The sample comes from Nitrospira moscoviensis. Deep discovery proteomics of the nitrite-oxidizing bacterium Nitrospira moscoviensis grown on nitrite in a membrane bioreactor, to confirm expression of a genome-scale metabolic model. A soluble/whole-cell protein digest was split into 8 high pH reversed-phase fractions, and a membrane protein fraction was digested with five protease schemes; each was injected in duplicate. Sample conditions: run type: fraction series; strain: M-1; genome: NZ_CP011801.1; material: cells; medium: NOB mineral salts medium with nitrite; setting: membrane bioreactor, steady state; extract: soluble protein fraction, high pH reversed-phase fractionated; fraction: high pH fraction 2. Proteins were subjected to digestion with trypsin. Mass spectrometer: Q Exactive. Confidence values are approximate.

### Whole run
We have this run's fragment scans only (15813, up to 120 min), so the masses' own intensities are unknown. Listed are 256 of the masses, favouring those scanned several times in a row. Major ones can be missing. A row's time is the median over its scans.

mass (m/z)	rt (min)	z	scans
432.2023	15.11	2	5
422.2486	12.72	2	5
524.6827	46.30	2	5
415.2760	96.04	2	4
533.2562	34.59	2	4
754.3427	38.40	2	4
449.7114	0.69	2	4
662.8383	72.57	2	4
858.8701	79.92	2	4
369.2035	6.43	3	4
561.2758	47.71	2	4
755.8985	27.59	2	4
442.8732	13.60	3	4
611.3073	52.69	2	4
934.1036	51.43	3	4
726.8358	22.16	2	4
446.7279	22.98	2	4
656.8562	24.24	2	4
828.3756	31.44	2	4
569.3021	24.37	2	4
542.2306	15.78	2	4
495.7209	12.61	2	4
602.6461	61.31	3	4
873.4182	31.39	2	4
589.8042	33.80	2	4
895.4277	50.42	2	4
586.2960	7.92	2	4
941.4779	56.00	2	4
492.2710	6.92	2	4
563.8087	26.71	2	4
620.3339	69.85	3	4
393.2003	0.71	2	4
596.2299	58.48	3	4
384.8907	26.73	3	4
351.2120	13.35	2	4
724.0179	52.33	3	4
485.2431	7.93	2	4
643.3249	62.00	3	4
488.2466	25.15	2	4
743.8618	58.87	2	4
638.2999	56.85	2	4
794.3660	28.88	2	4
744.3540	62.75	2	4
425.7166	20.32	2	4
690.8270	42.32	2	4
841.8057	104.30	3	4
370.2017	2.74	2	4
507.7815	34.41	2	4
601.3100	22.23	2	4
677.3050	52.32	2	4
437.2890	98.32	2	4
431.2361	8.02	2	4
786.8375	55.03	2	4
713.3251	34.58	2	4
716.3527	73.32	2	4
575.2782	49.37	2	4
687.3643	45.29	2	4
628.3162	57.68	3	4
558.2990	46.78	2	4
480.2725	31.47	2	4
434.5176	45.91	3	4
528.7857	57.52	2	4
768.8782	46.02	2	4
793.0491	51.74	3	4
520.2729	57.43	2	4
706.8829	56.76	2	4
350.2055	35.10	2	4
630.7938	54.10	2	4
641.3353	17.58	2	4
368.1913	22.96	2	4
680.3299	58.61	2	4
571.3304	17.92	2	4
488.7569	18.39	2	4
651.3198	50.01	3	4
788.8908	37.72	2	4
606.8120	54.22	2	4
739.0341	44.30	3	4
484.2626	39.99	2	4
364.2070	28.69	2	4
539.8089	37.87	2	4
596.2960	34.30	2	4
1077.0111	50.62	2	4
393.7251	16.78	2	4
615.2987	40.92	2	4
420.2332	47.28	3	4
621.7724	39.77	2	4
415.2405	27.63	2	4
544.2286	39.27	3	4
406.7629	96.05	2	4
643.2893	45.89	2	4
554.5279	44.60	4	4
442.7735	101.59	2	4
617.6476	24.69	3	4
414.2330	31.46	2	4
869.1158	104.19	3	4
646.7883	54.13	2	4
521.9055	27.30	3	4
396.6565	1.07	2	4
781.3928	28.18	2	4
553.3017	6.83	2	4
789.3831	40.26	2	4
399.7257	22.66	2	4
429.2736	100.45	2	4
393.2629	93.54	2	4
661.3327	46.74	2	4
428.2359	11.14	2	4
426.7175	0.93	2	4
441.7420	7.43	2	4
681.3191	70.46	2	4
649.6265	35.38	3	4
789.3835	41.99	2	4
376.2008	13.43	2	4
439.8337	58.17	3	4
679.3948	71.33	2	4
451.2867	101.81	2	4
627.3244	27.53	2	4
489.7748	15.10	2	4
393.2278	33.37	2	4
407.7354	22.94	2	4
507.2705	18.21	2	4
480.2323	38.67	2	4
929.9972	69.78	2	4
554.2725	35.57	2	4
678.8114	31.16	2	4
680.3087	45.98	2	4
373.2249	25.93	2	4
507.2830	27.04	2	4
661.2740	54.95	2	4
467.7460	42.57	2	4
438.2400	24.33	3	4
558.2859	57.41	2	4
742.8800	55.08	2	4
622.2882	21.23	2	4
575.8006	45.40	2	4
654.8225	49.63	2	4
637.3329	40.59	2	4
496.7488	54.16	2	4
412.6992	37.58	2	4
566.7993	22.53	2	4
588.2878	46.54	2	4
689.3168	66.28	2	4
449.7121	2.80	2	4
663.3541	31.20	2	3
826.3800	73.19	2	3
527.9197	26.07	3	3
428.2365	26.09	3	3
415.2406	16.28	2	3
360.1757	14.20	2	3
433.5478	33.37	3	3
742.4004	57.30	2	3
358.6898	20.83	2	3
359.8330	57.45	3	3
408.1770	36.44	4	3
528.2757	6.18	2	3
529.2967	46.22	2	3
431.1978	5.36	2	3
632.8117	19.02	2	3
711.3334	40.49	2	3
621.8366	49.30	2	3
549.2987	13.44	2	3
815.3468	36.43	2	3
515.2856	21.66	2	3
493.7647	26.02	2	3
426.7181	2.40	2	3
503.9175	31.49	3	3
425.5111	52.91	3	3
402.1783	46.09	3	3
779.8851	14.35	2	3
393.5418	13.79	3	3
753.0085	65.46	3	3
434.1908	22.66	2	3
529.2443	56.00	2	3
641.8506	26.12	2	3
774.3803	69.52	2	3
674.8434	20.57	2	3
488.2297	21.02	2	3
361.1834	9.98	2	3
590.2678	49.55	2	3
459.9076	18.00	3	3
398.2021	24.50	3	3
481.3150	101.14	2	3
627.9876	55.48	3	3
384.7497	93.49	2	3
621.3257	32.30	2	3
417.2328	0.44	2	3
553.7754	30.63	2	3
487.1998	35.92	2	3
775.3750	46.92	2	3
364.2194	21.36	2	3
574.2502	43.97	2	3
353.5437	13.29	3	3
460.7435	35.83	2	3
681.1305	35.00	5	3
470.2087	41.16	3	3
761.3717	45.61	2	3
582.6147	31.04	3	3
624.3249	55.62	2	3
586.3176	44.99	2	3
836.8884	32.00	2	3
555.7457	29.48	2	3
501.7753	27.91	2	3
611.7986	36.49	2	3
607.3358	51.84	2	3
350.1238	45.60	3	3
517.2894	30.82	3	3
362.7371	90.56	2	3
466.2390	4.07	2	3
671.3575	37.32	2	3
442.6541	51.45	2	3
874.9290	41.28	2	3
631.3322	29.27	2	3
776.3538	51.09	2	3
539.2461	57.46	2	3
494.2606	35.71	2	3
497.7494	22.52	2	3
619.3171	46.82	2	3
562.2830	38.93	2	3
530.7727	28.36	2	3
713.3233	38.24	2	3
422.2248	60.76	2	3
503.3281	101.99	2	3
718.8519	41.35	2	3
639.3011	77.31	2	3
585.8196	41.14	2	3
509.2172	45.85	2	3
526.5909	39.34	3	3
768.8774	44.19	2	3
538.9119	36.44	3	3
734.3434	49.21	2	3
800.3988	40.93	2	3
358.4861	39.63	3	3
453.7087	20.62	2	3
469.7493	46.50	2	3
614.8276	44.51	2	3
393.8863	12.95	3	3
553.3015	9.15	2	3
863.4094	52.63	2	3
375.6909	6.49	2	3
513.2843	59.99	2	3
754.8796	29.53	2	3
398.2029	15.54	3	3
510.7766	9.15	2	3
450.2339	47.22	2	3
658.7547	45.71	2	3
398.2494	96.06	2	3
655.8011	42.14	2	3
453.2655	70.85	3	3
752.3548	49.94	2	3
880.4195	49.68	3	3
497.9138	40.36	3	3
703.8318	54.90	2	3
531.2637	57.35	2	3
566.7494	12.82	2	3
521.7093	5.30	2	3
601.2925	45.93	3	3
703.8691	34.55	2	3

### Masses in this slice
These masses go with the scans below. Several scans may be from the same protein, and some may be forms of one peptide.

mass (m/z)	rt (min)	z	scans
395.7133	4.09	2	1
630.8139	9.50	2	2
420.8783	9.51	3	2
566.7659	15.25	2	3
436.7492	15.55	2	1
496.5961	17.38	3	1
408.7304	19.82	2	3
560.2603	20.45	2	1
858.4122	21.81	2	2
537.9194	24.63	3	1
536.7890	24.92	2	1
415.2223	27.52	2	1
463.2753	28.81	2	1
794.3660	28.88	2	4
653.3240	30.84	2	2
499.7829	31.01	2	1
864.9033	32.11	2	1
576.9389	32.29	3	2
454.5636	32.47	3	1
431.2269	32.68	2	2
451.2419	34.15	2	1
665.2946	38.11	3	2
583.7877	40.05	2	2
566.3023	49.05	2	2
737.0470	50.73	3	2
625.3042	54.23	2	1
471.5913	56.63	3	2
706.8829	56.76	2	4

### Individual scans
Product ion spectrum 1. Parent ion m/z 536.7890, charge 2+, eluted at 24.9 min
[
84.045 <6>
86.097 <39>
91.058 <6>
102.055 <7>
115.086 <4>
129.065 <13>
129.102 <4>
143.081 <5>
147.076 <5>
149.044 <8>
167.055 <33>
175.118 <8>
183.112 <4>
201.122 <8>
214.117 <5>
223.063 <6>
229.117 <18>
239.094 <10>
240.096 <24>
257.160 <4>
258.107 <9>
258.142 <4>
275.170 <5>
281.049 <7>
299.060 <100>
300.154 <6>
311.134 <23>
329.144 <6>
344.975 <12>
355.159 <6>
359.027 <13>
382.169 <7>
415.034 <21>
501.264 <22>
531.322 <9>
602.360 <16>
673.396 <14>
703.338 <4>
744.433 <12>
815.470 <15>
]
Peaks accounted for: 175.118 y1 | 531.322 y5 | 602.360 y6 | 673.396 y7 | 744.433 y8 | 815.470 y9 | 258.107 b2 | 329.144 b3 | 257.160 y2-NH3 | 240.096 b2-H2O | 311.134 b3-H2O | 382.169 b4-H2O | 102.055 a1 | 214.117 internal AAA | 258.142 internal GLS | 84.045 Imm-E-H2O | 86.097 Imm-L/I
Peptide candidates:
* EQAAAAGLSVR - 0.99

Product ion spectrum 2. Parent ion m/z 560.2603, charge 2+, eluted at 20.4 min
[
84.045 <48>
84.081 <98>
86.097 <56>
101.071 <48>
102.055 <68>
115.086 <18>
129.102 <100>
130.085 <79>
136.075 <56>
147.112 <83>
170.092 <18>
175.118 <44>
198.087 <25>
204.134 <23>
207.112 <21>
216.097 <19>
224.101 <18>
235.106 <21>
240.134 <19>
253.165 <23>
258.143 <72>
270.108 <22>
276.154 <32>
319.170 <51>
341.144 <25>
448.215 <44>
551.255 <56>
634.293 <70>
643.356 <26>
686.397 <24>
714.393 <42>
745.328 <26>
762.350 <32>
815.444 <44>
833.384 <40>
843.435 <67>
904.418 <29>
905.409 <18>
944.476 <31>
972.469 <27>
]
Peaks accounted for: 175.118 y1 | 319.170 y3 | 448.215 y4 | 634.293 y5 | 762.350 y6 | 833.384 y7 | 904.418 y8 | 216.097 b2 | 745.328 y6-NH3 | 198.087 b2-H2O | 270.108 b3-NH3 | 341.144 b4-NH3 | 101.071 a1 | 551.255 precursor-H2O 2+ | 84.045 Imm-E-H2O | 102.055 Imm-E
Peptide candidates:
* QSAAQWEGSR - 0.99

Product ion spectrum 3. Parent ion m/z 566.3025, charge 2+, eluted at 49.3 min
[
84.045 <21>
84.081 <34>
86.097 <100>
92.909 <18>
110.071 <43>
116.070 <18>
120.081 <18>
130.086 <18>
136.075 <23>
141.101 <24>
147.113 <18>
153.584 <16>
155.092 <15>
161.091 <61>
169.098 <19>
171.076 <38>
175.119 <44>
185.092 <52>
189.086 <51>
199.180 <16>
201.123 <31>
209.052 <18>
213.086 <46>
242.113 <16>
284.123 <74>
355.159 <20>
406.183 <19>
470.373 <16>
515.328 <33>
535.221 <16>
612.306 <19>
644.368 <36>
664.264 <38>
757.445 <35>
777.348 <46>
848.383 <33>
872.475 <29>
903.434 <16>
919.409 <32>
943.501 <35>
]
Peaks accounted for: 175.119 y1 | 515.328 y4 | 644.368 y5 | 757.445 y6 | 872.475 y7 | 943.501 y8 | 189.086 b2 | 171.076 b2-H2O | 242.113 b3-H2O | 161.091 a2 | 84.045 Imm-E-H2O | 86.097 Imm-L/I
Peptide candidates:
* TSADLEQLVR - 0.99

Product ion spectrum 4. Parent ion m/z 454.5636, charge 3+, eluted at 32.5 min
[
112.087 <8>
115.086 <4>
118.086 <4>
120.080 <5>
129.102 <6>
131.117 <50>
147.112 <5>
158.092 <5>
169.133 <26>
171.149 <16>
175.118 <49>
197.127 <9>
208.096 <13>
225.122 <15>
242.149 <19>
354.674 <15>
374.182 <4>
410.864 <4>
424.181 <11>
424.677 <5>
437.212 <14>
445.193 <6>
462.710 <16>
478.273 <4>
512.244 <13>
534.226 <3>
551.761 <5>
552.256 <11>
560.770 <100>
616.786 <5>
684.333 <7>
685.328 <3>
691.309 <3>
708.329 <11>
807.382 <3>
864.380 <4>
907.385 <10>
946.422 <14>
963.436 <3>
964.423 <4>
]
Peaks accounted for: 175.118 y1 | 437.212 y3 | 354.674 y5 2+ | 462.710 y7 2+ | 512.244 y8 2+ | 560.770 y9 2+ | 374.182 y9 3+ | 242.149 b2 | 158.092 y1-NH3 | 534.226 y4-H2O | 691.309 y5-NH3 | 907.385 y7-NH3 | 551.761 y9-H2O 2+ | 552.256 y9-NH3 2+ | 225.122 b2-NH3 | 169.133 internal PV-CO | 197.127 internal PV | 684.333 internal PVTDRD | 112.087 Imm-R-NH3 | 120.080 Imm-F
Peptide candidates:
* LQPVTDRDFDR - 0.99

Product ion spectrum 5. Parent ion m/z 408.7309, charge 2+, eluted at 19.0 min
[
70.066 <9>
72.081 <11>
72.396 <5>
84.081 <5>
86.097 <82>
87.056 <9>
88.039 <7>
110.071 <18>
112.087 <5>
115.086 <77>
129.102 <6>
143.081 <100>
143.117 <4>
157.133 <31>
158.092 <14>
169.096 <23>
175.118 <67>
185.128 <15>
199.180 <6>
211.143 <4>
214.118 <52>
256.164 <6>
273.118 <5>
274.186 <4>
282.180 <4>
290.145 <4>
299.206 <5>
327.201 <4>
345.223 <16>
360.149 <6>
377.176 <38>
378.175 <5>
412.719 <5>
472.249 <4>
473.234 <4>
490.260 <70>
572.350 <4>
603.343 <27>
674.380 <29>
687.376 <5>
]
Peaks accounted for: 175.118 y1 | 290.145 y2 | 377.176 y3 | 490.260 y4 | 603.343 y5 | 674.380 y6 | 143.081 b2 | 214.118 b3 | 327.201 b4 | 158.092 y1-NH3 | 273.118 y2-NH3 | 360.149 y3-NH3 | 472.249 y4-H2O | 473.234 y4-NH3 | 115.086 a2 | 299.206 a4 | 157.133 internal AL-CO | 185.128 internal AL | 256.164 internal AAL | 86.097 Imm-L/I | 88.039 Imm-D | 112.087 Imm-R-NH3
Peptide candidates:
* AAALLSDR - 0.99

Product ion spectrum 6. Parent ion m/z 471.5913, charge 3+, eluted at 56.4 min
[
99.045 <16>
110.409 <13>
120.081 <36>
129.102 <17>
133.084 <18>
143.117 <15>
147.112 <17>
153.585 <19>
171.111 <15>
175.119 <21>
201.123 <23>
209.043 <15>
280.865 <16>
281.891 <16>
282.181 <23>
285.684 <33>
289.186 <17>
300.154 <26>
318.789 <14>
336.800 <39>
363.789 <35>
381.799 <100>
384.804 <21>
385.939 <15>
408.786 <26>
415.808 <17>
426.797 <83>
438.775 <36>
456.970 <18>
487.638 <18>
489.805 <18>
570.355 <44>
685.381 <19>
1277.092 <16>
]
Peaks accounted for: 147.112 y1 | 289.186 y3 | 570.355 y6 | 285.684 y6 2+ | 685.381 y7 | 300.154 b3 | 129.102 y1-H2O | 201.123 a2 | 282.181 internal PAL
Peptide candidates:
* EVAVESIDPALAAK - 0.90

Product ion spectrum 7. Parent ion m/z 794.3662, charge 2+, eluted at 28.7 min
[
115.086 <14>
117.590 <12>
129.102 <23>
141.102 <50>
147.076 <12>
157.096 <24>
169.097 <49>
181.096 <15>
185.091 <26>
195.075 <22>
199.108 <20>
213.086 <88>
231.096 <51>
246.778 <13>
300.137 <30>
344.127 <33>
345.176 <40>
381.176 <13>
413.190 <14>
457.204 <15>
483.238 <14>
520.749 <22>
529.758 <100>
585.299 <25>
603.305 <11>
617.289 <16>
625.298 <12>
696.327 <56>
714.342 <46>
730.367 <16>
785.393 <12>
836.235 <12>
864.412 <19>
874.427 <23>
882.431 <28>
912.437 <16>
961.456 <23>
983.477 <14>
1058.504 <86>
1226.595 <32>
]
Peaks accounted for: 147.076 y2 | 345.176 y4 | 730.367 y8 | 874.427 y10 | 961.456 y11 | 1058.504 y12 | 529.758 y12 2+ | 1226.595 y14 | 231.096 b2 | 520.749 y12-H2O 2+ | 213.086 b2-H2O | 344.127 b3-H2O | 141.102 internal PA-CO | 157.096 internal PS-CO | 169.097 internal PA | 181.096 internal PT-H2O | 185.091 internal PS | 199.108 internal PT | 300.137 internal MPA | 457.204 internal PSGSGA
Peptide candidates:
* ETMPAPSGSGAKEPTAG - 0.99

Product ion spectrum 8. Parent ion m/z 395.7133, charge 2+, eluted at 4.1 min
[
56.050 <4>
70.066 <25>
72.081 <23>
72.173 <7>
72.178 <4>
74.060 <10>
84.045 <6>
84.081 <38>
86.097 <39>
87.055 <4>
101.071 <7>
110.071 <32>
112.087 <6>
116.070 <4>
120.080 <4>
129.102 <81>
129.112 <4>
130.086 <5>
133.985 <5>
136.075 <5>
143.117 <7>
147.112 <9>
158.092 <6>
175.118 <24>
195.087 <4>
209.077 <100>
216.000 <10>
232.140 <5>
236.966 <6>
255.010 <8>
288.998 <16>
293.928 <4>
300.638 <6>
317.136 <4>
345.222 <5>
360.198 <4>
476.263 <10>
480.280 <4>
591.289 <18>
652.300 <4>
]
Peaks accounted for: 175.118 y1 | 232.140 y2 | 345.222 y3 | 476.263 y4 | 591.289 y5 | 360.198 y6 2+ | 158.092 y1-NH3 | 84.081 Imm-K-NH3 | 86.097 Imm-L/I | 112.087 Imm-R-NH3 | 129.112 Imm-R
Peptide candidates:
* AKDMIGR - 0.99

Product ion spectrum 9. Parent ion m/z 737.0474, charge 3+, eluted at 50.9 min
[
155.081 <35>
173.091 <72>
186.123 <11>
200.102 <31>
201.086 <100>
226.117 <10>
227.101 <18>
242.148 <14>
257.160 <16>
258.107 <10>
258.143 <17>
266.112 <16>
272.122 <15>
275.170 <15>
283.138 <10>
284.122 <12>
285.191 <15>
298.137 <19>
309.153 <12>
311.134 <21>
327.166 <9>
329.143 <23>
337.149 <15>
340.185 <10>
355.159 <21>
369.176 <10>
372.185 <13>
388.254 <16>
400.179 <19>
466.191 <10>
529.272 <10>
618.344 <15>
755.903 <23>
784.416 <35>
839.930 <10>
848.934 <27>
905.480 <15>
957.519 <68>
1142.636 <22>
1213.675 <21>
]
Peaks accounted for: 275.170 y2 | 388.254 y3 | 618.344 y5 | 957.519 y8 | 1142.636 y10 | 1213.675 y11 | 755.903 y14 2+ | 784.416 y15 2+ | 848.934 y16 2+ | 905.480 y17 2+ | 201.086 b2 | 272.122 b3 | 329.143 b4 | 400.179 b5 | 257.160 y2-H2O | 258.143 y2-NH3 | 839.930 y16-H2O 2+ | 311.134 b4-H2O | 173.091 a2 | 372.185 a5 | 155.081 internal GP | 186.123 internal GK | 200.102 internal AGA | 226.117 internal GPA | 227.101 internal PE | 242.148 internal LQ | 258.107 internal EAG | 266.112 internal EGP-H2O | 284.122 internal EGP | 298.137 internal PAE | 340.185 internal PEI | 355.159 internal EGPA | 369.176 internal PAEA
Peptide candidates:
* AEAGAIEGPAEAGKPEITELQK - 0.99

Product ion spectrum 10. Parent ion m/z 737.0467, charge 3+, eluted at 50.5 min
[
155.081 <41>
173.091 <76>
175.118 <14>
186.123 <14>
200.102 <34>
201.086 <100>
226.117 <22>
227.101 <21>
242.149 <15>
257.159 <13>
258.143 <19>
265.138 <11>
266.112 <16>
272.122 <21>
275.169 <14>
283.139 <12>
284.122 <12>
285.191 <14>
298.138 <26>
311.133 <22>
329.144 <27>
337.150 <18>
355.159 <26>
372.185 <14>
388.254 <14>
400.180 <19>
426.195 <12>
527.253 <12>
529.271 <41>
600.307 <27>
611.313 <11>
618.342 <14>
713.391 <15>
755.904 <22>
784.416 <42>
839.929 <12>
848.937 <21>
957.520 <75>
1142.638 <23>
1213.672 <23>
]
The same precursor as scan 9 and at about the same time. The peaks in common include that scan's y3, y5, y8, y10, y11, y14 2+, y15 2+ and y16 2+.
Peaks accounted for: 275.169 y2 | 388.254 y3 | 618.342 y5 | 957.520 y8 | 1142.638 y10 | 1213.672 y11 | 755.904 y14 2+ | 784.416 y15 2+ | 848.937 y16 2+ | 201.086 b2 | 272.122 b3 | 329.144 b4 | 400.180 b5 | 257.159 y2-H2O | 258.143 y2-NH3 | 839.929 y16-H2O 2+ | 311.133 b4-H2O | 173.091 a2 | 372.185 a5 | 155.081 internal GP | 186.123 internal GK | 200.102 internal AGA | 226.117 internal GPA | 227.101 internal PE | 242.149 internal LQ | 266.112 internal EGP-H2O | 284.122 internal EGP | 298.138 internal PAE | 355.159 internal EGPA | 426.195 internal PAEAG
Peptide candidates:
* AEAGAIEGPAEAGKPEITELQK - 0.99

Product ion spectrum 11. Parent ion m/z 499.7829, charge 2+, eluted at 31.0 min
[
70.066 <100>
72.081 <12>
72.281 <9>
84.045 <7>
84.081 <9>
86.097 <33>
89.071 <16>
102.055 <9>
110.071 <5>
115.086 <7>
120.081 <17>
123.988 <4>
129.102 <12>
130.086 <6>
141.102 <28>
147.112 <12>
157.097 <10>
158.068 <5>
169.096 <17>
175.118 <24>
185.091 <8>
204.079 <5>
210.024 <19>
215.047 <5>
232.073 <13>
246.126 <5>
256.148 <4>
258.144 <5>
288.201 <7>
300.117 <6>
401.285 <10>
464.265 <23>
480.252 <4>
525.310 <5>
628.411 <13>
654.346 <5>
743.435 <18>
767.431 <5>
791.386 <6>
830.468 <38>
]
Peaks accounted for: 175.118 y1 | 288.201 y2 | 401.285 y3 | 628.411 y5 | 743.435 y6 | 830.468 y7 | 464.265 y8 2+ | 169.096 b2 | 141.102 a2 | 157.097 internal PS-CO | 185.091 internal PS | 300.117 internal PSD | 70.066 Imm-P | 72.081 Imm-V | 84.045 Imm-Q-NH3 | 86.097 Imm-L/I
Peptide candidates:
* APSDQVLIR - 0.99

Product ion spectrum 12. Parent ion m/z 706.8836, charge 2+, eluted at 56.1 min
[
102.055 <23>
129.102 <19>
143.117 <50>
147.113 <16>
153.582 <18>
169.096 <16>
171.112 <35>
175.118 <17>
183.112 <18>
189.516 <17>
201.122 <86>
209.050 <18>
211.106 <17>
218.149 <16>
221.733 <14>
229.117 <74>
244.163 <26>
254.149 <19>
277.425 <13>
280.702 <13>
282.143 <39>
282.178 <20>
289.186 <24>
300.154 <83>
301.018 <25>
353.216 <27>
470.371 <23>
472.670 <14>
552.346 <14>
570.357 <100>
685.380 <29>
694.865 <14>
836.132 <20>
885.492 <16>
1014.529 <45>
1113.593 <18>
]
The same neutral mass as scan 6, at another charge and at about the same time. The peaks in common include scan 6's b3, y1, y3, y6 and y7.
Peaks accounted for: 147.113 y1 | 218.149 y2 | 289.186 y3 | 570.357 y6 | 685.380 y7 | 885.492 y9 | 1014.529 y10 | 1113.593 y11 | 229.117 b2 | 300.154 b3 | 129.102 y1-H2O | 211.106 b2-H2O | 282.143 b3-H2O | 102.055 a1 | 201.122 a2 | 143.117 internal VA-CO | 169.096 internal PA | 171.112 internal VA | 282.178 internal PAL | 353.216 internal PALA
Peptide candidates:
* EVAVESIDPALAAK - 0.99

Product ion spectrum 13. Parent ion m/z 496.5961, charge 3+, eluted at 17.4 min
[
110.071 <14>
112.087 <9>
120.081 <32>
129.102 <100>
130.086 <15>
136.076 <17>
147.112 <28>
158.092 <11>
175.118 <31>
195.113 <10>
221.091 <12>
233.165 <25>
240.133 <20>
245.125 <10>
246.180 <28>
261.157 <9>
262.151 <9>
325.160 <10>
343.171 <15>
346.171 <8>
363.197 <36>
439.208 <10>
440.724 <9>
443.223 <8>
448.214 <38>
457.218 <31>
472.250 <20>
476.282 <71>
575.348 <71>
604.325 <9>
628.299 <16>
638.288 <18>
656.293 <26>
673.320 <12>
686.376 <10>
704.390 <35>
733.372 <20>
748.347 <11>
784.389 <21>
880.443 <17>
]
Peaks accounted for: 175.118 y1 | 262.151 y2 | 363.197 y3 | 476.282 y4 | 575.348 y5 | 704.390 y6 | 343.171 b3 | 656.293 b6 | 784.389 b7 | 457.218 b8 2+ | 158.092 y1-NH3 | 245.125 y2-NH3 | 346.171 y3-NH3 | 686.376 y6-H2O | 325.160 b3-H2O | 638.288 b6-H2O | 448.214 b8-H2O 2+ | 628.299 a6 | 112.087 Imm-R-NH3
Peptide candidates:
* EGRPSEKEVLTSR - 0.99

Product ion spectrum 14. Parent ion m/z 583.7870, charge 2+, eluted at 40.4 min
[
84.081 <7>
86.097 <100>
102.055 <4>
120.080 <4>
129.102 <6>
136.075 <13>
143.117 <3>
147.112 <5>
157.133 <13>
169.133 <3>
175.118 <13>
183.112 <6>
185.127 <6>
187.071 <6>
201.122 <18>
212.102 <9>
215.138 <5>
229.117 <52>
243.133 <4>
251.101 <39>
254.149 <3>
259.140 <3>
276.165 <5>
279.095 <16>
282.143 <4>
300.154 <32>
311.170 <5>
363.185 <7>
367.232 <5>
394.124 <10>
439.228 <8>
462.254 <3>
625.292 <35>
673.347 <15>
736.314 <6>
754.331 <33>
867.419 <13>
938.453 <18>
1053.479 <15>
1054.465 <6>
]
Peaks accounted for: 175.118 y1 | 276.165 y2 | 439.228 y3 | 625.292 y5 | 754.331 y6 | 867.419 y7 | 938.453 y8 | 1053.479 y9 | 229.117 b2 | 300.154 b3 | 259.140 y2-NH3 | 282.143 b3-H2O | 201.122 a2 | 157.133 internal AL-CO | 185.127 internal AL | 187.071 internal DA | 215.138 internal LE-CO | 243.133 internal LE | 86.097 Imm-L/I | 102.055 Imm-E | 136.075 Imm-Y
Peptide candidates:
* IDALEGEYTR - 0.99

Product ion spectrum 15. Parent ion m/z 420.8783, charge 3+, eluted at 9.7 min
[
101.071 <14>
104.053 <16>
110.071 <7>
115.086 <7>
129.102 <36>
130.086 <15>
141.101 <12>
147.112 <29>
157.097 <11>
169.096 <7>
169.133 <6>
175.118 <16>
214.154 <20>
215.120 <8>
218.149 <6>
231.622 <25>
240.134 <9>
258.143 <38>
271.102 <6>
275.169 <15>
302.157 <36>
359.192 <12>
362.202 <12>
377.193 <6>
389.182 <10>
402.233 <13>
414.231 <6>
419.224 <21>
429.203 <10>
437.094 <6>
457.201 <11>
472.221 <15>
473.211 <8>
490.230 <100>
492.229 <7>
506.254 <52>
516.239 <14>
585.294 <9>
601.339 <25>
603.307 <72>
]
Peaks accounted for: 147.112 y1 | 218.149 y2 | 275.169 y3 | 362.202 y4 | 419.224 y5 | 506.254 y6 | 603.307 y7 | 302.157 y7 2+ | 258.143 b2 | 359.192 b3 | 490.230 b4 | 129.102 y1-H2O | 130.086 y1-NH3 | 585.294 y7-H2O | 377.193 y9-H2O 2+ | 240.134 b2-H2O | 472.221 b4-H2O | 141.101 internal PA-CO | 169.096 internal PA | 457.201 internal PSGSGA | 104.053 Imm-M
Peptide candidates:
* KETMPAPSGSGAK - 0.99

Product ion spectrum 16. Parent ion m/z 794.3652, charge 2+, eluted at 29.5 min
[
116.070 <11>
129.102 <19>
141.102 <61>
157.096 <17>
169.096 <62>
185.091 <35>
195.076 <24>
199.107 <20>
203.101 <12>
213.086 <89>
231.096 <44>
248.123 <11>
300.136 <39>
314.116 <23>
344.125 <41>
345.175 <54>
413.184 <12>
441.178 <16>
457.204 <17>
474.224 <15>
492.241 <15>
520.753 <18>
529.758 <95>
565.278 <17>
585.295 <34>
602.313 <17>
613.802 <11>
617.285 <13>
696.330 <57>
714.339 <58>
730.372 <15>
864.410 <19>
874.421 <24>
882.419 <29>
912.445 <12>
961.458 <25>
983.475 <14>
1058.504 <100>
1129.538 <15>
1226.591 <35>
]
The same precursor as scan 7. Shared peaks include scan 7's b2, y4, y8, y10, y11, y12, y12 2+ and y14.
Peaks accounted for: 248.123 y3 | 345.175 y4 | 474.224 y5 | 602.313 y6 | 730.372 y8 | 874.421 y10 | 961.458 y11 | 1058.504 y12 | 529.758 y12 2+ | 1129.538 y13 | 565.278 y13 2+ | 1226.591 y14 | 613.802 y14 2+ | 231.096 b2 | 585.295 y6-NH3 | 520.753 y12-H2O 2+ | 213.086 b2-H2O | 344.125 b3-H2O | 441.178 b4-H2O | 203.101 a2 | 141.102 internal PA-CO | 157.096 internal PS-CO | 169.096 internal PA | 185.091 internal PS | 199.107 internal PT | 300.136 internal MPA | 457.204 internal PSGSGA
Peptide candidates:
* ETMPAPSGSGAKEPTAG - 0.99

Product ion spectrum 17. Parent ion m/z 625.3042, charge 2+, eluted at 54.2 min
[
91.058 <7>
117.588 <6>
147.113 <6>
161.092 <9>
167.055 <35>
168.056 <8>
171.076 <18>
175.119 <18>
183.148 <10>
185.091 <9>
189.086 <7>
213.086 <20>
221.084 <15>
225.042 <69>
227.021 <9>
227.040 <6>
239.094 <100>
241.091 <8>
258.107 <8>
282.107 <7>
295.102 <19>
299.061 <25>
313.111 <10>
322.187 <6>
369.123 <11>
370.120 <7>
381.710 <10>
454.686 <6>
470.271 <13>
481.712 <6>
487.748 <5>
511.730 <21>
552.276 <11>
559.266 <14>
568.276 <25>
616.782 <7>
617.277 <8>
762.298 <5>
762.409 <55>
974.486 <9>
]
Peaks accounted for: 175.119 y1 | 322.187 y2 | 552.276 y4 | 762.409 y6 | 381.710 y6 2+ | 974.486 y8 | 487.748 y8 2+ | 189.086 b2 | 171.076 b2-H2O | 258.107 b3-H2O | 161.092 a2
Peptide candidates:
* TSSPDPLTEFR - 0.99

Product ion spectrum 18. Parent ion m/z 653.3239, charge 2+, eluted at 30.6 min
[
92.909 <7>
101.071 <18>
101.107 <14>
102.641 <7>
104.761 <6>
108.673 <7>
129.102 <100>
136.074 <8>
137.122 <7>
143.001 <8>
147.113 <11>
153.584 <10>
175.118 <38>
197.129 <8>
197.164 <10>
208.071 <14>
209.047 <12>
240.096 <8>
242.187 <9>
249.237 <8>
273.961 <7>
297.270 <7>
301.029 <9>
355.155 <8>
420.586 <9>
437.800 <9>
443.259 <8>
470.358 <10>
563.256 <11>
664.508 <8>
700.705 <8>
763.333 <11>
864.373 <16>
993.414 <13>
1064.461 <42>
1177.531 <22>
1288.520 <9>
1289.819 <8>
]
Peaks accounted for: 175.118 y1 | 563.256 y5 | 763.333 y7 | 864.373 y8 | 993.414 y9 | 1064.461 y10 | 1177.531 y11 | 242.187 b2 | 101.107 a1
Peptide candidates:
* KLAETAEAMADR - 0.99

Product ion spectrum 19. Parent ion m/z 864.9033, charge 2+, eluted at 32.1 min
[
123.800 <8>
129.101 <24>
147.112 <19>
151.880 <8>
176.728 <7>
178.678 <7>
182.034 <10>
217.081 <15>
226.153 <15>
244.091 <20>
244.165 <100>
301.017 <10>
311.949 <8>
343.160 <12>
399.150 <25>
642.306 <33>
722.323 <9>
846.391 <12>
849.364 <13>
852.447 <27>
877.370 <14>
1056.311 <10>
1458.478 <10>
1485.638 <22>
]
Peaks accounted for: 147.112 y1 | 244.165 y2 | 642.306 y6 | 852.447 y8 | 877.370 b8 | 1485.638 b14 | 129.101 y1-H2O | 226.153 y2-H2O | 244.091 b3-H2O | 849.364 a8 | 217.081 internal SE | 399.150 internal PADD
Peptide candidates:
* SSSEVSYHPLPADDPK - 0.90

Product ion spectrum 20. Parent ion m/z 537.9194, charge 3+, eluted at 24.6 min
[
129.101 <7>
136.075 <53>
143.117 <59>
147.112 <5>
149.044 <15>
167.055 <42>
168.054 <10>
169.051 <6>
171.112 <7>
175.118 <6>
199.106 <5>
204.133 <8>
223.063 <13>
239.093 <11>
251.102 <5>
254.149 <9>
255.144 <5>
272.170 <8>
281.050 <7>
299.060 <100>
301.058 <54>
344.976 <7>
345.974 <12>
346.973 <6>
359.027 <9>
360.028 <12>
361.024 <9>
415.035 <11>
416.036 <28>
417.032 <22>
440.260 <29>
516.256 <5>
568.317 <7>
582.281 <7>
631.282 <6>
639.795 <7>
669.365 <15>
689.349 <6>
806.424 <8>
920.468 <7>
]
Peaks accounted for: 175.118 y1 | 272.170 y2 | 440.260 y4 | 568.317 y5 | 669.365 y6 | 806.424 y7 | 920.468 y8 | 582.281 y10 2+ | 639.795 y11 2+ | 171.112 b2 | 255.144 y2-NH3 | 516.256 y9-NH3 2+ | 631.282 y11-NH3 2+ | 143.117 a2 | 136.075 Imm-Y
Peptide candidates:
* GLYDDQNHTQPAPR - 0.99

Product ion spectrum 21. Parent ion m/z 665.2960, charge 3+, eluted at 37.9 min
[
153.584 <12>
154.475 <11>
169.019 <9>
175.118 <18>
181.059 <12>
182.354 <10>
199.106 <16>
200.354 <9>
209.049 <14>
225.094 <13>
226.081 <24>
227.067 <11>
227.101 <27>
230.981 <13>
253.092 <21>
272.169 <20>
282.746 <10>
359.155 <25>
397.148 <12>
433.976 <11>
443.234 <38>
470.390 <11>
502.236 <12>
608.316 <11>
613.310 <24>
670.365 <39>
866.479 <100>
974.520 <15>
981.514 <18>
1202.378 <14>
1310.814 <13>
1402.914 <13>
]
Peaks accounted for: 175.118 y1 | 272.169 y2 | 443.234 y4 | 670.365 y6 | 866.479 y8 | 981.514 y9 | 226.081 b2-NH3 | 397.148 b4-H2O | 253.092 internal HD
Peptide candidates:
* QNGDQDSMHDPVNIGNPR - 0.90

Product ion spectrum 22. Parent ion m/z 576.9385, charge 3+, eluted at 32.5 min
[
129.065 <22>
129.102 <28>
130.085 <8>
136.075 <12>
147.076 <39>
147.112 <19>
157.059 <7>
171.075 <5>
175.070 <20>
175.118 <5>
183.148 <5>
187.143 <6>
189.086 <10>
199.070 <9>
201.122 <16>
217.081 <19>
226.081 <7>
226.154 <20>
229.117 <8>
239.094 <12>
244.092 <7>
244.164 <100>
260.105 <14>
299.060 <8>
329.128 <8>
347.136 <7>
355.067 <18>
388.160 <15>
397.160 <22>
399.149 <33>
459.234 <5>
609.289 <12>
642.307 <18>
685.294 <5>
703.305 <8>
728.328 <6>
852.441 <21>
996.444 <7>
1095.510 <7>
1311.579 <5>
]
Same neutral mass as scan 19, at another charge and at about the same time. Recurring here: that scan's y1, y2, y6 and y8.
Peaks accounted for: 147.112 y1 | 244.164 y2 | 642.307 y6 | 852.441 y8 | 175.070 b2 | 129.102 y1-H2O | 130.085 y1-NH3 | 226.154 y2-H2O | 157.059 b2-H2O | 244.092 b3-H2O | 147.076 a2 | 189.086 internal SE-CO | 199.070 internal SE-H2O | 201.122 internal EV-CO | 217.081 internal SE | 229.117 internal EV | 388.160 internal SYH | 399.149 internal PADD | 136.075 Imm-Y
Peptide candidates:
* SSSEVSYHPLPADDPK - 0.90

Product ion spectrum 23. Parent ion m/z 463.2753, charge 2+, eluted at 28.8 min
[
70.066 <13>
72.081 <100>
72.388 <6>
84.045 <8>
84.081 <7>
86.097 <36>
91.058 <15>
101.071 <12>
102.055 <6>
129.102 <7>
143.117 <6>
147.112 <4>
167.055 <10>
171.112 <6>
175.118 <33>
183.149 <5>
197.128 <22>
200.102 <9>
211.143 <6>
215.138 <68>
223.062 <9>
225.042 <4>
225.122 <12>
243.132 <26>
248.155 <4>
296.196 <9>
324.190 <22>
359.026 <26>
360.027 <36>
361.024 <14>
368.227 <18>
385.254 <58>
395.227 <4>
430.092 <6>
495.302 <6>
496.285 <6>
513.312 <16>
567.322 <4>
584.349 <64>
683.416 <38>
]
Peaks accounted for: 175.118 y1 | 385.254 y3 | 513.312 y4 | 584.349 y5 | 683.416 y6 | 243.132 b2 | 368.227 y3-NH3 | 495.302 y4-H2O | 496.285 y4-NH3 | 567.322 y5-NH3 | 225.122 b2-H2O | 324.190 b3-H2O | 395.227 b4-H2O | 102.055 a1 | 215.138 a2 | 143.117 internal VA-CO | 171.112 internal VA | 183.149 internal PI-CO | 200.102 internal AQ | 211.143 internal PI | 70.066 Imm-P | 72.081 Imm-V | 84.045 Imm-E-H2O | 86.097 Imm-L/I | 101.071 Imm-Q
Peptide candidates:
* ELVAQPIR - 0.99

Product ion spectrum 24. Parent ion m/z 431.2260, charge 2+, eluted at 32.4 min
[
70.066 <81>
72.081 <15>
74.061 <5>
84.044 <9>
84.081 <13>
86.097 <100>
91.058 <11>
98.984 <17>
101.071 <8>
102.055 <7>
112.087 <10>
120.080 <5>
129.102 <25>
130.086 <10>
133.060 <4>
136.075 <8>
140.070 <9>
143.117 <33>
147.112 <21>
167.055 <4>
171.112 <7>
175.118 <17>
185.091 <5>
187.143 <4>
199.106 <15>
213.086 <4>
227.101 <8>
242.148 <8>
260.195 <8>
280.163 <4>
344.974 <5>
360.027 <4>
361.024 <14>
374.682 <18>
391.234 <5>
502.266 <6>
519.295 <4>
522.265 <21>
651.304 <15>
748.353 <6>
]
Peaks accounted for: 175.118 y1 | 522.265 y4 | 651.304 y5 | 748.353 y6 | 374.682 y6 2+ | 199.106 internal PE-CO | 227.101 internal PE | 70.066 Imm-P | 84.044 Imm-E-H2O | 86.097 Imm-L/I | 102.055 Imm-E | 112.087 Imm-R-NH3 | 120.080 Imm-F
Peptide candidates:
* IPEFAER - 0.98

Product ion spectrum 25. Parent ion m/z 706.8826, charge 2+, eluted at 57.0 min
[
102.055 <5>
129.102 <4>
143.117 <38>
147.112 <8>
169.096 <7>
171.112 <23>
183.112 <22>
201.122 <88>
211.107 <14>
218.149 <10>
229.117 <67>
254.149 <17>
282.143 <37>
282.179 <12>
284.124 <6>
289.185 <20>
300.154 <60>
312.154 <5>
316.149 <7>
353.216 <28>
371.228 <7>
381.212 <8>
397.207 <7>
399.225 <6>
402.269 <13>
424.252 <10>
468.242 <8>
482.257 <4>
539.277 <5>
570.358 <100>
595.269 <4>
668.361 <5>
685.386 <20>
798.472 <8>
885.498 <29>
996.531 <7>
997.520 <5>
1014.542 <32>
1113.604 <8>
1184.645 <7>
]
Same neutral mass as scan 6, at another charge. The peaks in common include that scan's b3, y1, y3, y6 and y7.
Peaks accounted for: 147.112 y1 | 218.149 y2 | 289.185 y3 | 402.269 y4 | 570.358 y6 | 685.386 y7 | 798.472 y8 | 885.498 y9 | 1014.542 y10 | 1113.604 y11 | 1184.645 y12 | 229.117 b2 | 300.154 b3 | 399.225 b4 | 129.102 y1-H2O | 668.361 y7-NH3 | 996.531 y10-H2O | 997.520 y10-NH3 | 211.107 b2-H2O | 282.143 b3-H2O | 381.212 b4-H2O | 102.055 a1 | 201.122 a2 | 371.228 a4 | 143.117 internal VA-CO | 169.096 internal PA | 171.112 internal VA | 282.179 internal PAL | 284.124 internal DPA | 316.149 internal VES | 353.216 internal PALA | 397.207 internal IDPA | 424.252 internal PALAA
Peptide candidates:
* EVAVESIDPALAAK - 0.99

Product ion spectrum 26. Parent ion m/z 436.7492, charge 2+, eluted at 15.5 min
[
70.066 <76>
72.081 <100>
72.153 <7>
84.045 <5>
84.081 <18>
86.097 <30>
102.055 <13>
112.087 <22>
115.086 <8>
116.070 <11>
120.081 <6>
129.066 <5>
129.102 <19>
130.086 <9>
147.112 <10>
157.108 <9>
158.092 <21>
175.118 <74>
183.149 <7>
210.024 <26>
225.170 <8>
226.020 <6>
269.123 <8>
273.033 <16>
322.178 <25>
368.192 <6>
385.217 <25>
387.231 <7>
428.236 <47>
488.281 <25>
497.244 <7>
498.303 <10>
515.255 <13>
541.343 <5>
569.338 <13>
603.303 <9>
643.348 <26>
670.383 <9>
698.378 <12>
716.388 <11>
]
Peaks accounted for: 175.118 y1 | 488.281 y4 | 603.303 y5 | 716.388 y6 | 385.217 b3 | 498.303 b4 | 569.338 b5 | 698.378 b6 | 157.108 y1-H2O | 158.092 y1-NH3 | 368.192 b3-NH3 | 541.343 a5 | 670.383 a6 | 428.236 precursor-NH3 2+ | 84.045 Imm-E-H2O | 86.097 Imm-L/I | 102.055 Imm-E | 112.087 Imm-R-NH3
Peptide candidates:
* RLDLAER - 0.99

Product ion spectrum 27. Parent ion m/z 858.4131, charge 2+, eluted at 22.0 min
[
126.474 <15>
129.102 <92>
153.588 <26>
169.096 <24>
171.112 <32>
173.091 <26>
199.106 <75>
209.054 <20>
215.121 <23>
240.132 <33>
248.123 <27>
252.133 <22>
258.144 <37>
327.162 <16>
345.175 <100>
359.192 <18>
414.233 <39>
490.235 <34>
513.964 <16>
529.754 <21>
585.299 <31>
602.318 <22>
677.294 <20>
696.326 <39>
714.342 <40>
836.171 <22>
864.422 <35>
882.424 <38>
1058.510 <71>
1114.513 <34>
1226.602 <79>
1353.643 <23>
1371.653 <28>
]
Compared with scan 7, this peptide measures about 128.09 Da heavier. Recurring here: scan 7's y4, y12, y12 2+ and y14. Moved by the same mass: scan 7's b2 to 359.192 (b3 here).
Peaks accounted for: 248.123 y3 | 345.175 y4 | 602.318 y6 | 1058.510 y12 | 529.754 y12 2+ | 1226.602 y14 | 258.144 b2 | 359.192 b3 | 490.235 b4 | 1114.513 b12 | 1371.653 b14 | 327.162 y4-H2O | 240.132 b2-H2O | 1353.643 b14-H2O | 169.096 internal PA | 171.112 internal PT-CO | 173.091 internal TA | 199.106 internal PT
Peptide candidates:
* KETMPAPSGSGAKEPTAG - 0.90

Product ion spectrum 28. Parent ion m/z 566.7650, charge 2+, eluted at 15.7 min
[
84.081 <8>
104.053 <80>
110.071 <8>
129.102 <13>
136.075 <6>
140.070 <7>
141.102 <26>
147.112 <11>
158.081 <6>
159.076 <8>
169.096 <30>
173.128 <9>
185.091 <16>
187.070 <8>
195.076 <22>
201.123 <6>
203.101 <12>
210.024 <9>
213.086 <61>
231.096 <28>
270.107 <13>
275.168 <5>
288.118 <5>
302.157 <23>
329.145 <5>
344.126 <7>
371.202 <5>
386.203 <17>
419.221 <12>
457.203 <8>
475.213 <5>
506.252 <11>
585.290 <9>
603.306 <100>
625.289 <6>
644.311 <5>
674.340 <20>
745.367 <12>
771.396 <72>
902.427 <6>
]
Relative to scan 15, the neutral mass is about 128.10 Da lighter. The peaks in common include scan 15's y1, y3, y5, y6, y7 and y7 2+. Moved by the same mass: that scan's b3 to 231.096 (b2 here).
Peaks accounted for: 147.112 y1 | 275.168 y3 | 419.221 y5 | 506.252 y6 | 603.306 y7 | 302.157 y7 2+ | 674.340 y8 | 771.396 y9 | 386.203 y9 2+ | 902.427 y10 | 231.096 b2 | 129.102 y1-H2O | 201.123 y2-NH3 | 585.290 y7-H2O | 213.086 b2-H2O | 344.126 b3-H2O | 203.101 a2 | 141.102 internal PA-CO | 169.096 internal PA | 185.091 internal PS | 329.145 internal PSGS | 457.203 internal PSGSGA | 84.081 Imm-K-NH3 | 104.053 Imm-M
Peptide candidates:
* ETMPAPSGSGAK - 0.99

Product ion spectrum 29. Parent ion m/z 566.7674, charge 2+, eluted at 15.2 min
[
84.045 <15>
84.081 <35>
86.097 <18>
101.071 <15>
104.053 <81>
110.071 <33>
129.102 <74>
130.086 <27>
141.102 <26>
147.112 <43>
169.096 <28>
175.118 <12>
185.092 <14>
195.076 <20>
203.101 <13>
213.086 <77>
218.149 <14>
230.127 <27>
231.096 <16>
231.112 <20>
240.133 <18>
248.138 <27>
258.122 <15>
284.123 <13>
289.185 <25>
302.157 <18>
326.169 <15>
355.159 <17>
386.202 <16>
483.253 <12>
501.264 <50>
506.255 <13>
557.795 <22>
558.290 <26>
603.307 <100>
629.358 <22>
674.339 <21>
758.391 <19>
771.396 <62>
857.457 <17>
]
Same precursor as scan 28 and at about the same time. The peaks in common include scan 28's b2, y1, y6, y7, y7 2+, y8, y9 and y9 2+.
Peaks accounted for: 147.112 y1 | 218.149 y2 | 506.255 y6 | 603.307 y7 | 302.157 y7 2+ | 674.339 y8 | 771.396 y9 | 386.202 y9 2+ | 231.096 b2 | 129.102 y1-H2O | 130.086 y1-NH3 | 213.086 b2-H2O | 203.101 a2 | 141.102 internal PA-CO | 169.096 internal PA | 185.092 internal PS | 84.045 Imm-E-H2O | 84.081 Imm-K-NH3 | 104.053 Imm-M
Peptide candidates:
* ETMPAPSGSGAK - 0.99

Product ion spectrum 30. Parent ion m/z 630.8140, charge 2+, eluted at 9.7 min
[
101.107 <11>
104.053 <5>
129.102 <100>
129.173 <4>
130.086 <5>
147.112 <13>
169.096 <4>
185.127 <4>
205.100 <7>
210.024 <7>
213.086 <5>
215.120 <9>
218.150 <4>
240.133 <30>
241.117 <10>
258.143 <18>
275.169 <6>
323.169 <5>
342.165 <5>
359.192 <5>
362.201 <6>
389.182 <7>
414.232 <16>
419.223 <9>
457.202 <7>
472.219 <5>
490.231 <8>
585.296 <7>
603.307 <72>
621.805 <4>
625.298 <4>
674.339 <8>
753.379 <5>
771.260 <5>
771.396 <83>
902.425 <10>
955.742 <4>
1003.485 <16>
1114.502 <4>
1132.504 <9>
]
Same neutral mass as scan 15, at another charge and at about the same time. Recurring here: scan 15's b3, b4, y1, y2, y3, y4, y5 and y7.
Peaks accounted for: 147.112 y1 | 218.150 y2 | 275.169 y3 | 362.201 y4 | 419.223 y5 | 603.307 y7 | 674.339 y8 | 771.396 y9 | 1003.485 y11 | 258.143 b2 | 359.192 b3 | 490.231 b4 | 129.102 y1-H2O | 130.086 y1-NH3 | 585.296 y7-H2O | 753.379 y9-H2O | 240.133 b2-H2O | 241.117 b2-NH3 | 342.165 b3-NH3 | 472.219 b4-H2O | 101.107 a1 | 621.805 precursor-H2O 2+ | 169.096 internal PA | 457.202 internal PSGSGA | 104.053 Imm-M
Peptide candidates:
* KETMPAPSGSGAK - 0.99

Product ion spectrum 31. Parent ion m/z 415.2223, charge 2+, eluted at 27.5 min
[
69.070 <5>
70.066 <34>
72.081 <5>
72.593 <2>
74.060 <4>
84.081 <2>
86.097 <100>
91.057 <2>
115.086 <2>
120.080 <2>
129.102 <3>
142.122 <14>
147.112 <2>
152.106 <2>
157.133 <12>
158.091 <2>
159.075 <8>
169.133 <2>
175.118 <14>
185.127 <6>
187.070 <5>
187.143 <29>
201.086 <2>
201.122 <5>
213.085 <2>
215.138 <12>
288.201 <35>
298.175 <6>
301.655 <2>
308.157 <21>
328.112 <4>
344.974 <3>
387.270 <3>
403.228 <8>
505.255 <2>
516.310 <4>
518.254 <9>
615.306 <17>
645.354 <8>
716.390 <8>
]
Peaks accounted for: 175.118 y1 | 288.201 y2 | 403.228 y3 | 518.254 y4 | 615.306 y5 | 308.157 y5 2+ | 215.138 b2 | 158.091 y1-NH3 | 187.143 a2 | 213.085 internal PD | 328.112 internal PDD | 70.066 Imm-P | 74.060 Imm-T | 86.097 Imm-L/I
Peptide candidates:
* ITPDDLR - 0.99
Probable second peptide in the scan: LAEEVLR, charge 2, m/z 415.24; its peaks: 185.127 b2 | 387.270 y3 | 516.310 y4 | 645.354 y5 | 716.390 y6

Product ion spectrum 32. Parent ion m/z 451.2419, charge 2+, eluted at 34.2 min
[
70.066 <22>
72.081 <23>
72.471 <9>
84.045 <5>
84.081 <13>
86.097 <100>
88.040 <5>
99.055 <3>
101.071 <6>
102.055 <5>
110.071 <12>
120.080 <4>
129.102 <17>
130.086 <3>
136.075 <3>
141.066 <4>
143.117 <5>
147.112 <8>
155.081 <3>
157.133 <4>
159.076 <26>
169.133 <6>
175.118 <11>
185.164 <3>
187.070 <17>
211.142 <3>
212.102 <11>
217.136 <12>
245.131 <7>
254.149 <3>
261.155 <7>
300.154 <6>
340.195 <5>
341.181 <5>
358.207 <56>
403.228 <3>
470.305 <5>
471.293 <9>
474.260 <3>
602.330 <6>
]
Peaks accounted for: 147.112 y1 | 261.155 y2 | 358.207 y3 | 471.293 y4 | 602.330 y5 | 187.070 b2 | 300.154 b3 | 129.102 y1-H2O | 130.086 y1-NH3 | 340.195 y3-H2O | 341.181 y3-NH3 | 88.040 a1 | 159.076 a2 | 211.142 internal IP | 212.102 internal PN | 217.136 internal IM-CO | 245.131 internal IM | 70.066 Imm-P | 84.081 Imm-K-NH3 | 86.097 Imm-L/I
Peptide candidates:
* DAIMIPNK - 0.99

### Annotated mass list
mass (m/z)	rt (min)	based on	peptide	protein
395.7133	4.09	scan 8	AKDMIGR	pnp
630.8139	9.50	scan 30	KETMPAPSGSGAK	pnp
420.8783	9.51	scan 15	KETMPAPSGSGAK	pnp
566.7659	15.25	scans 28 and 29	ETMPAPSGSGAK	pnp
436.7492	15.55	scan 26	RLDLAER	Uncharacterized protein (A0A0K2GDC5)
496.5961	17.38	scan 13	EGRPSEKEVLTSR	pnp
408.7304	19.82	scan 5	AAALLSDR	Uncharacterized protein (A0A0K2GDC5)
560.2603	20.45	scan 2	QSAAQWEGSR	Uncharacterized protein (A0A0K2G6Z1)
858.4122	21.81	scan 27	KETMPAPSGSGAKEPTAG	pnp
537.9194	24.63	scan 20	GLYDDQNHTQPAPR	Uncharacterized protein (A0A0K2GFL3)
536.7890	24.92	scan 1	EQAAAAGLSVR	hemY
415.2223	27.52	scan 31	ITPDDLR	Uncharacterized protein (A0A0K2GFL3)
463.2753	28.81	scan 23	ELVAQPIR	pnp
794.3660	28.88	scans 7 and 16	ETMPAPSGSGAKEPTAG	pnp
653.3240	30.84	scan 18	KLAETAEAMADR	Uncharacterized protein (A0A0K2GDC5)
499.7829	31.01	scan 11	APSDQVLIR	hemY
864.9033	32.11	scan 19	SSSEVSYHPLPADDPK	Uxs
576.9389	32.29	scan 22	SSSEVSYHPLPADDPK	Uxs
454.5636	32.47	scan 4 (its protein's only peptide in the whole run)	LQPVTDRDFDR	trxA (rests on one peptide)
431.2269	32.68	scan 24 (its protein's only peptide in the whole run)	IPEFAER	recJ (rests on one peptide)
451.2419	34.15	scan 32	DAIMIPNK	pnp
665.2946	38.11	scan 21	QNGDQDSMHDPVNIGNPR	Uxs
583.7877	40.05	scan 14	IDALEGEYTR	pnp
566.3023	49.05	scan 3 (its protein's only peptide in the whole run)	TSADLEQLVR	Putative DNA polymerase IV, family X (N-terminal) (A0A0K2GGJ0) (rests on one peptide)
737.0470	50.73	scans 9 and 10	AEAGAIEGPAEAGKPEITELQK	Uncharacterized protein (A0A0K2GDC5)
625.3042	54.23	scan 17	TSSPDPLTEFR	Uncharacterized protein (A0A0K2G6Z1)
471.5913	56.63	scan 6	EVAVESIDPALAAK	pnp
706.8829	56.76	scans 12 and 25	EVAVESIDPALAAK	pnp

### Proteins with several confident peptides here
- Scans 1 and 11: 2 peptides of Coproporphyrinogen III oxidase (hemY, A0A0K2G9A8). These scans cover residues 25-35 and 366-374 of its 483 residues.
- Scans 2 and 17: 2 peptides of Uncharacterized protein (NITMOv2_0261, A0A0K2G6Z1). These scans cover residues 2-12 and 21-30 of its 425 residues.
- Scans 5, 9, 10, 18 and 26: 4 peptides of Uncharacterized protein (NITMOv2_2530, A0A0K2GDC5). These scans cover residues 102-121, 183-189 and 354-375 of its 394 residues.
- Scans 6, 7, 8, 12, 13, 14, 15, 16, 23, 25, 27, 28, 29, 30 and 32: 10 peptides of Polyribonucleotide nucleotidyltransferase (pnp, A0A0K2GJQ2). These scans cover residues 79-91, 230-243, 246-261, 363-372, 606-612 and 688-705 of its 705 residues.
- Scans 19, 21 and 22: 2 peptides of UDP-glucuronate decarboxylase (Uxs, A0A0K2GFL2). These scans cover residues 248-265 and 282-297 of its 339 residues.
- Scans 20 and 31: 2 peptides of Uncharacterized protein (NITMOv2_3356, A0A0K2GFL3). These scans cover residues 115-121 and 212-225 of its 593 residues.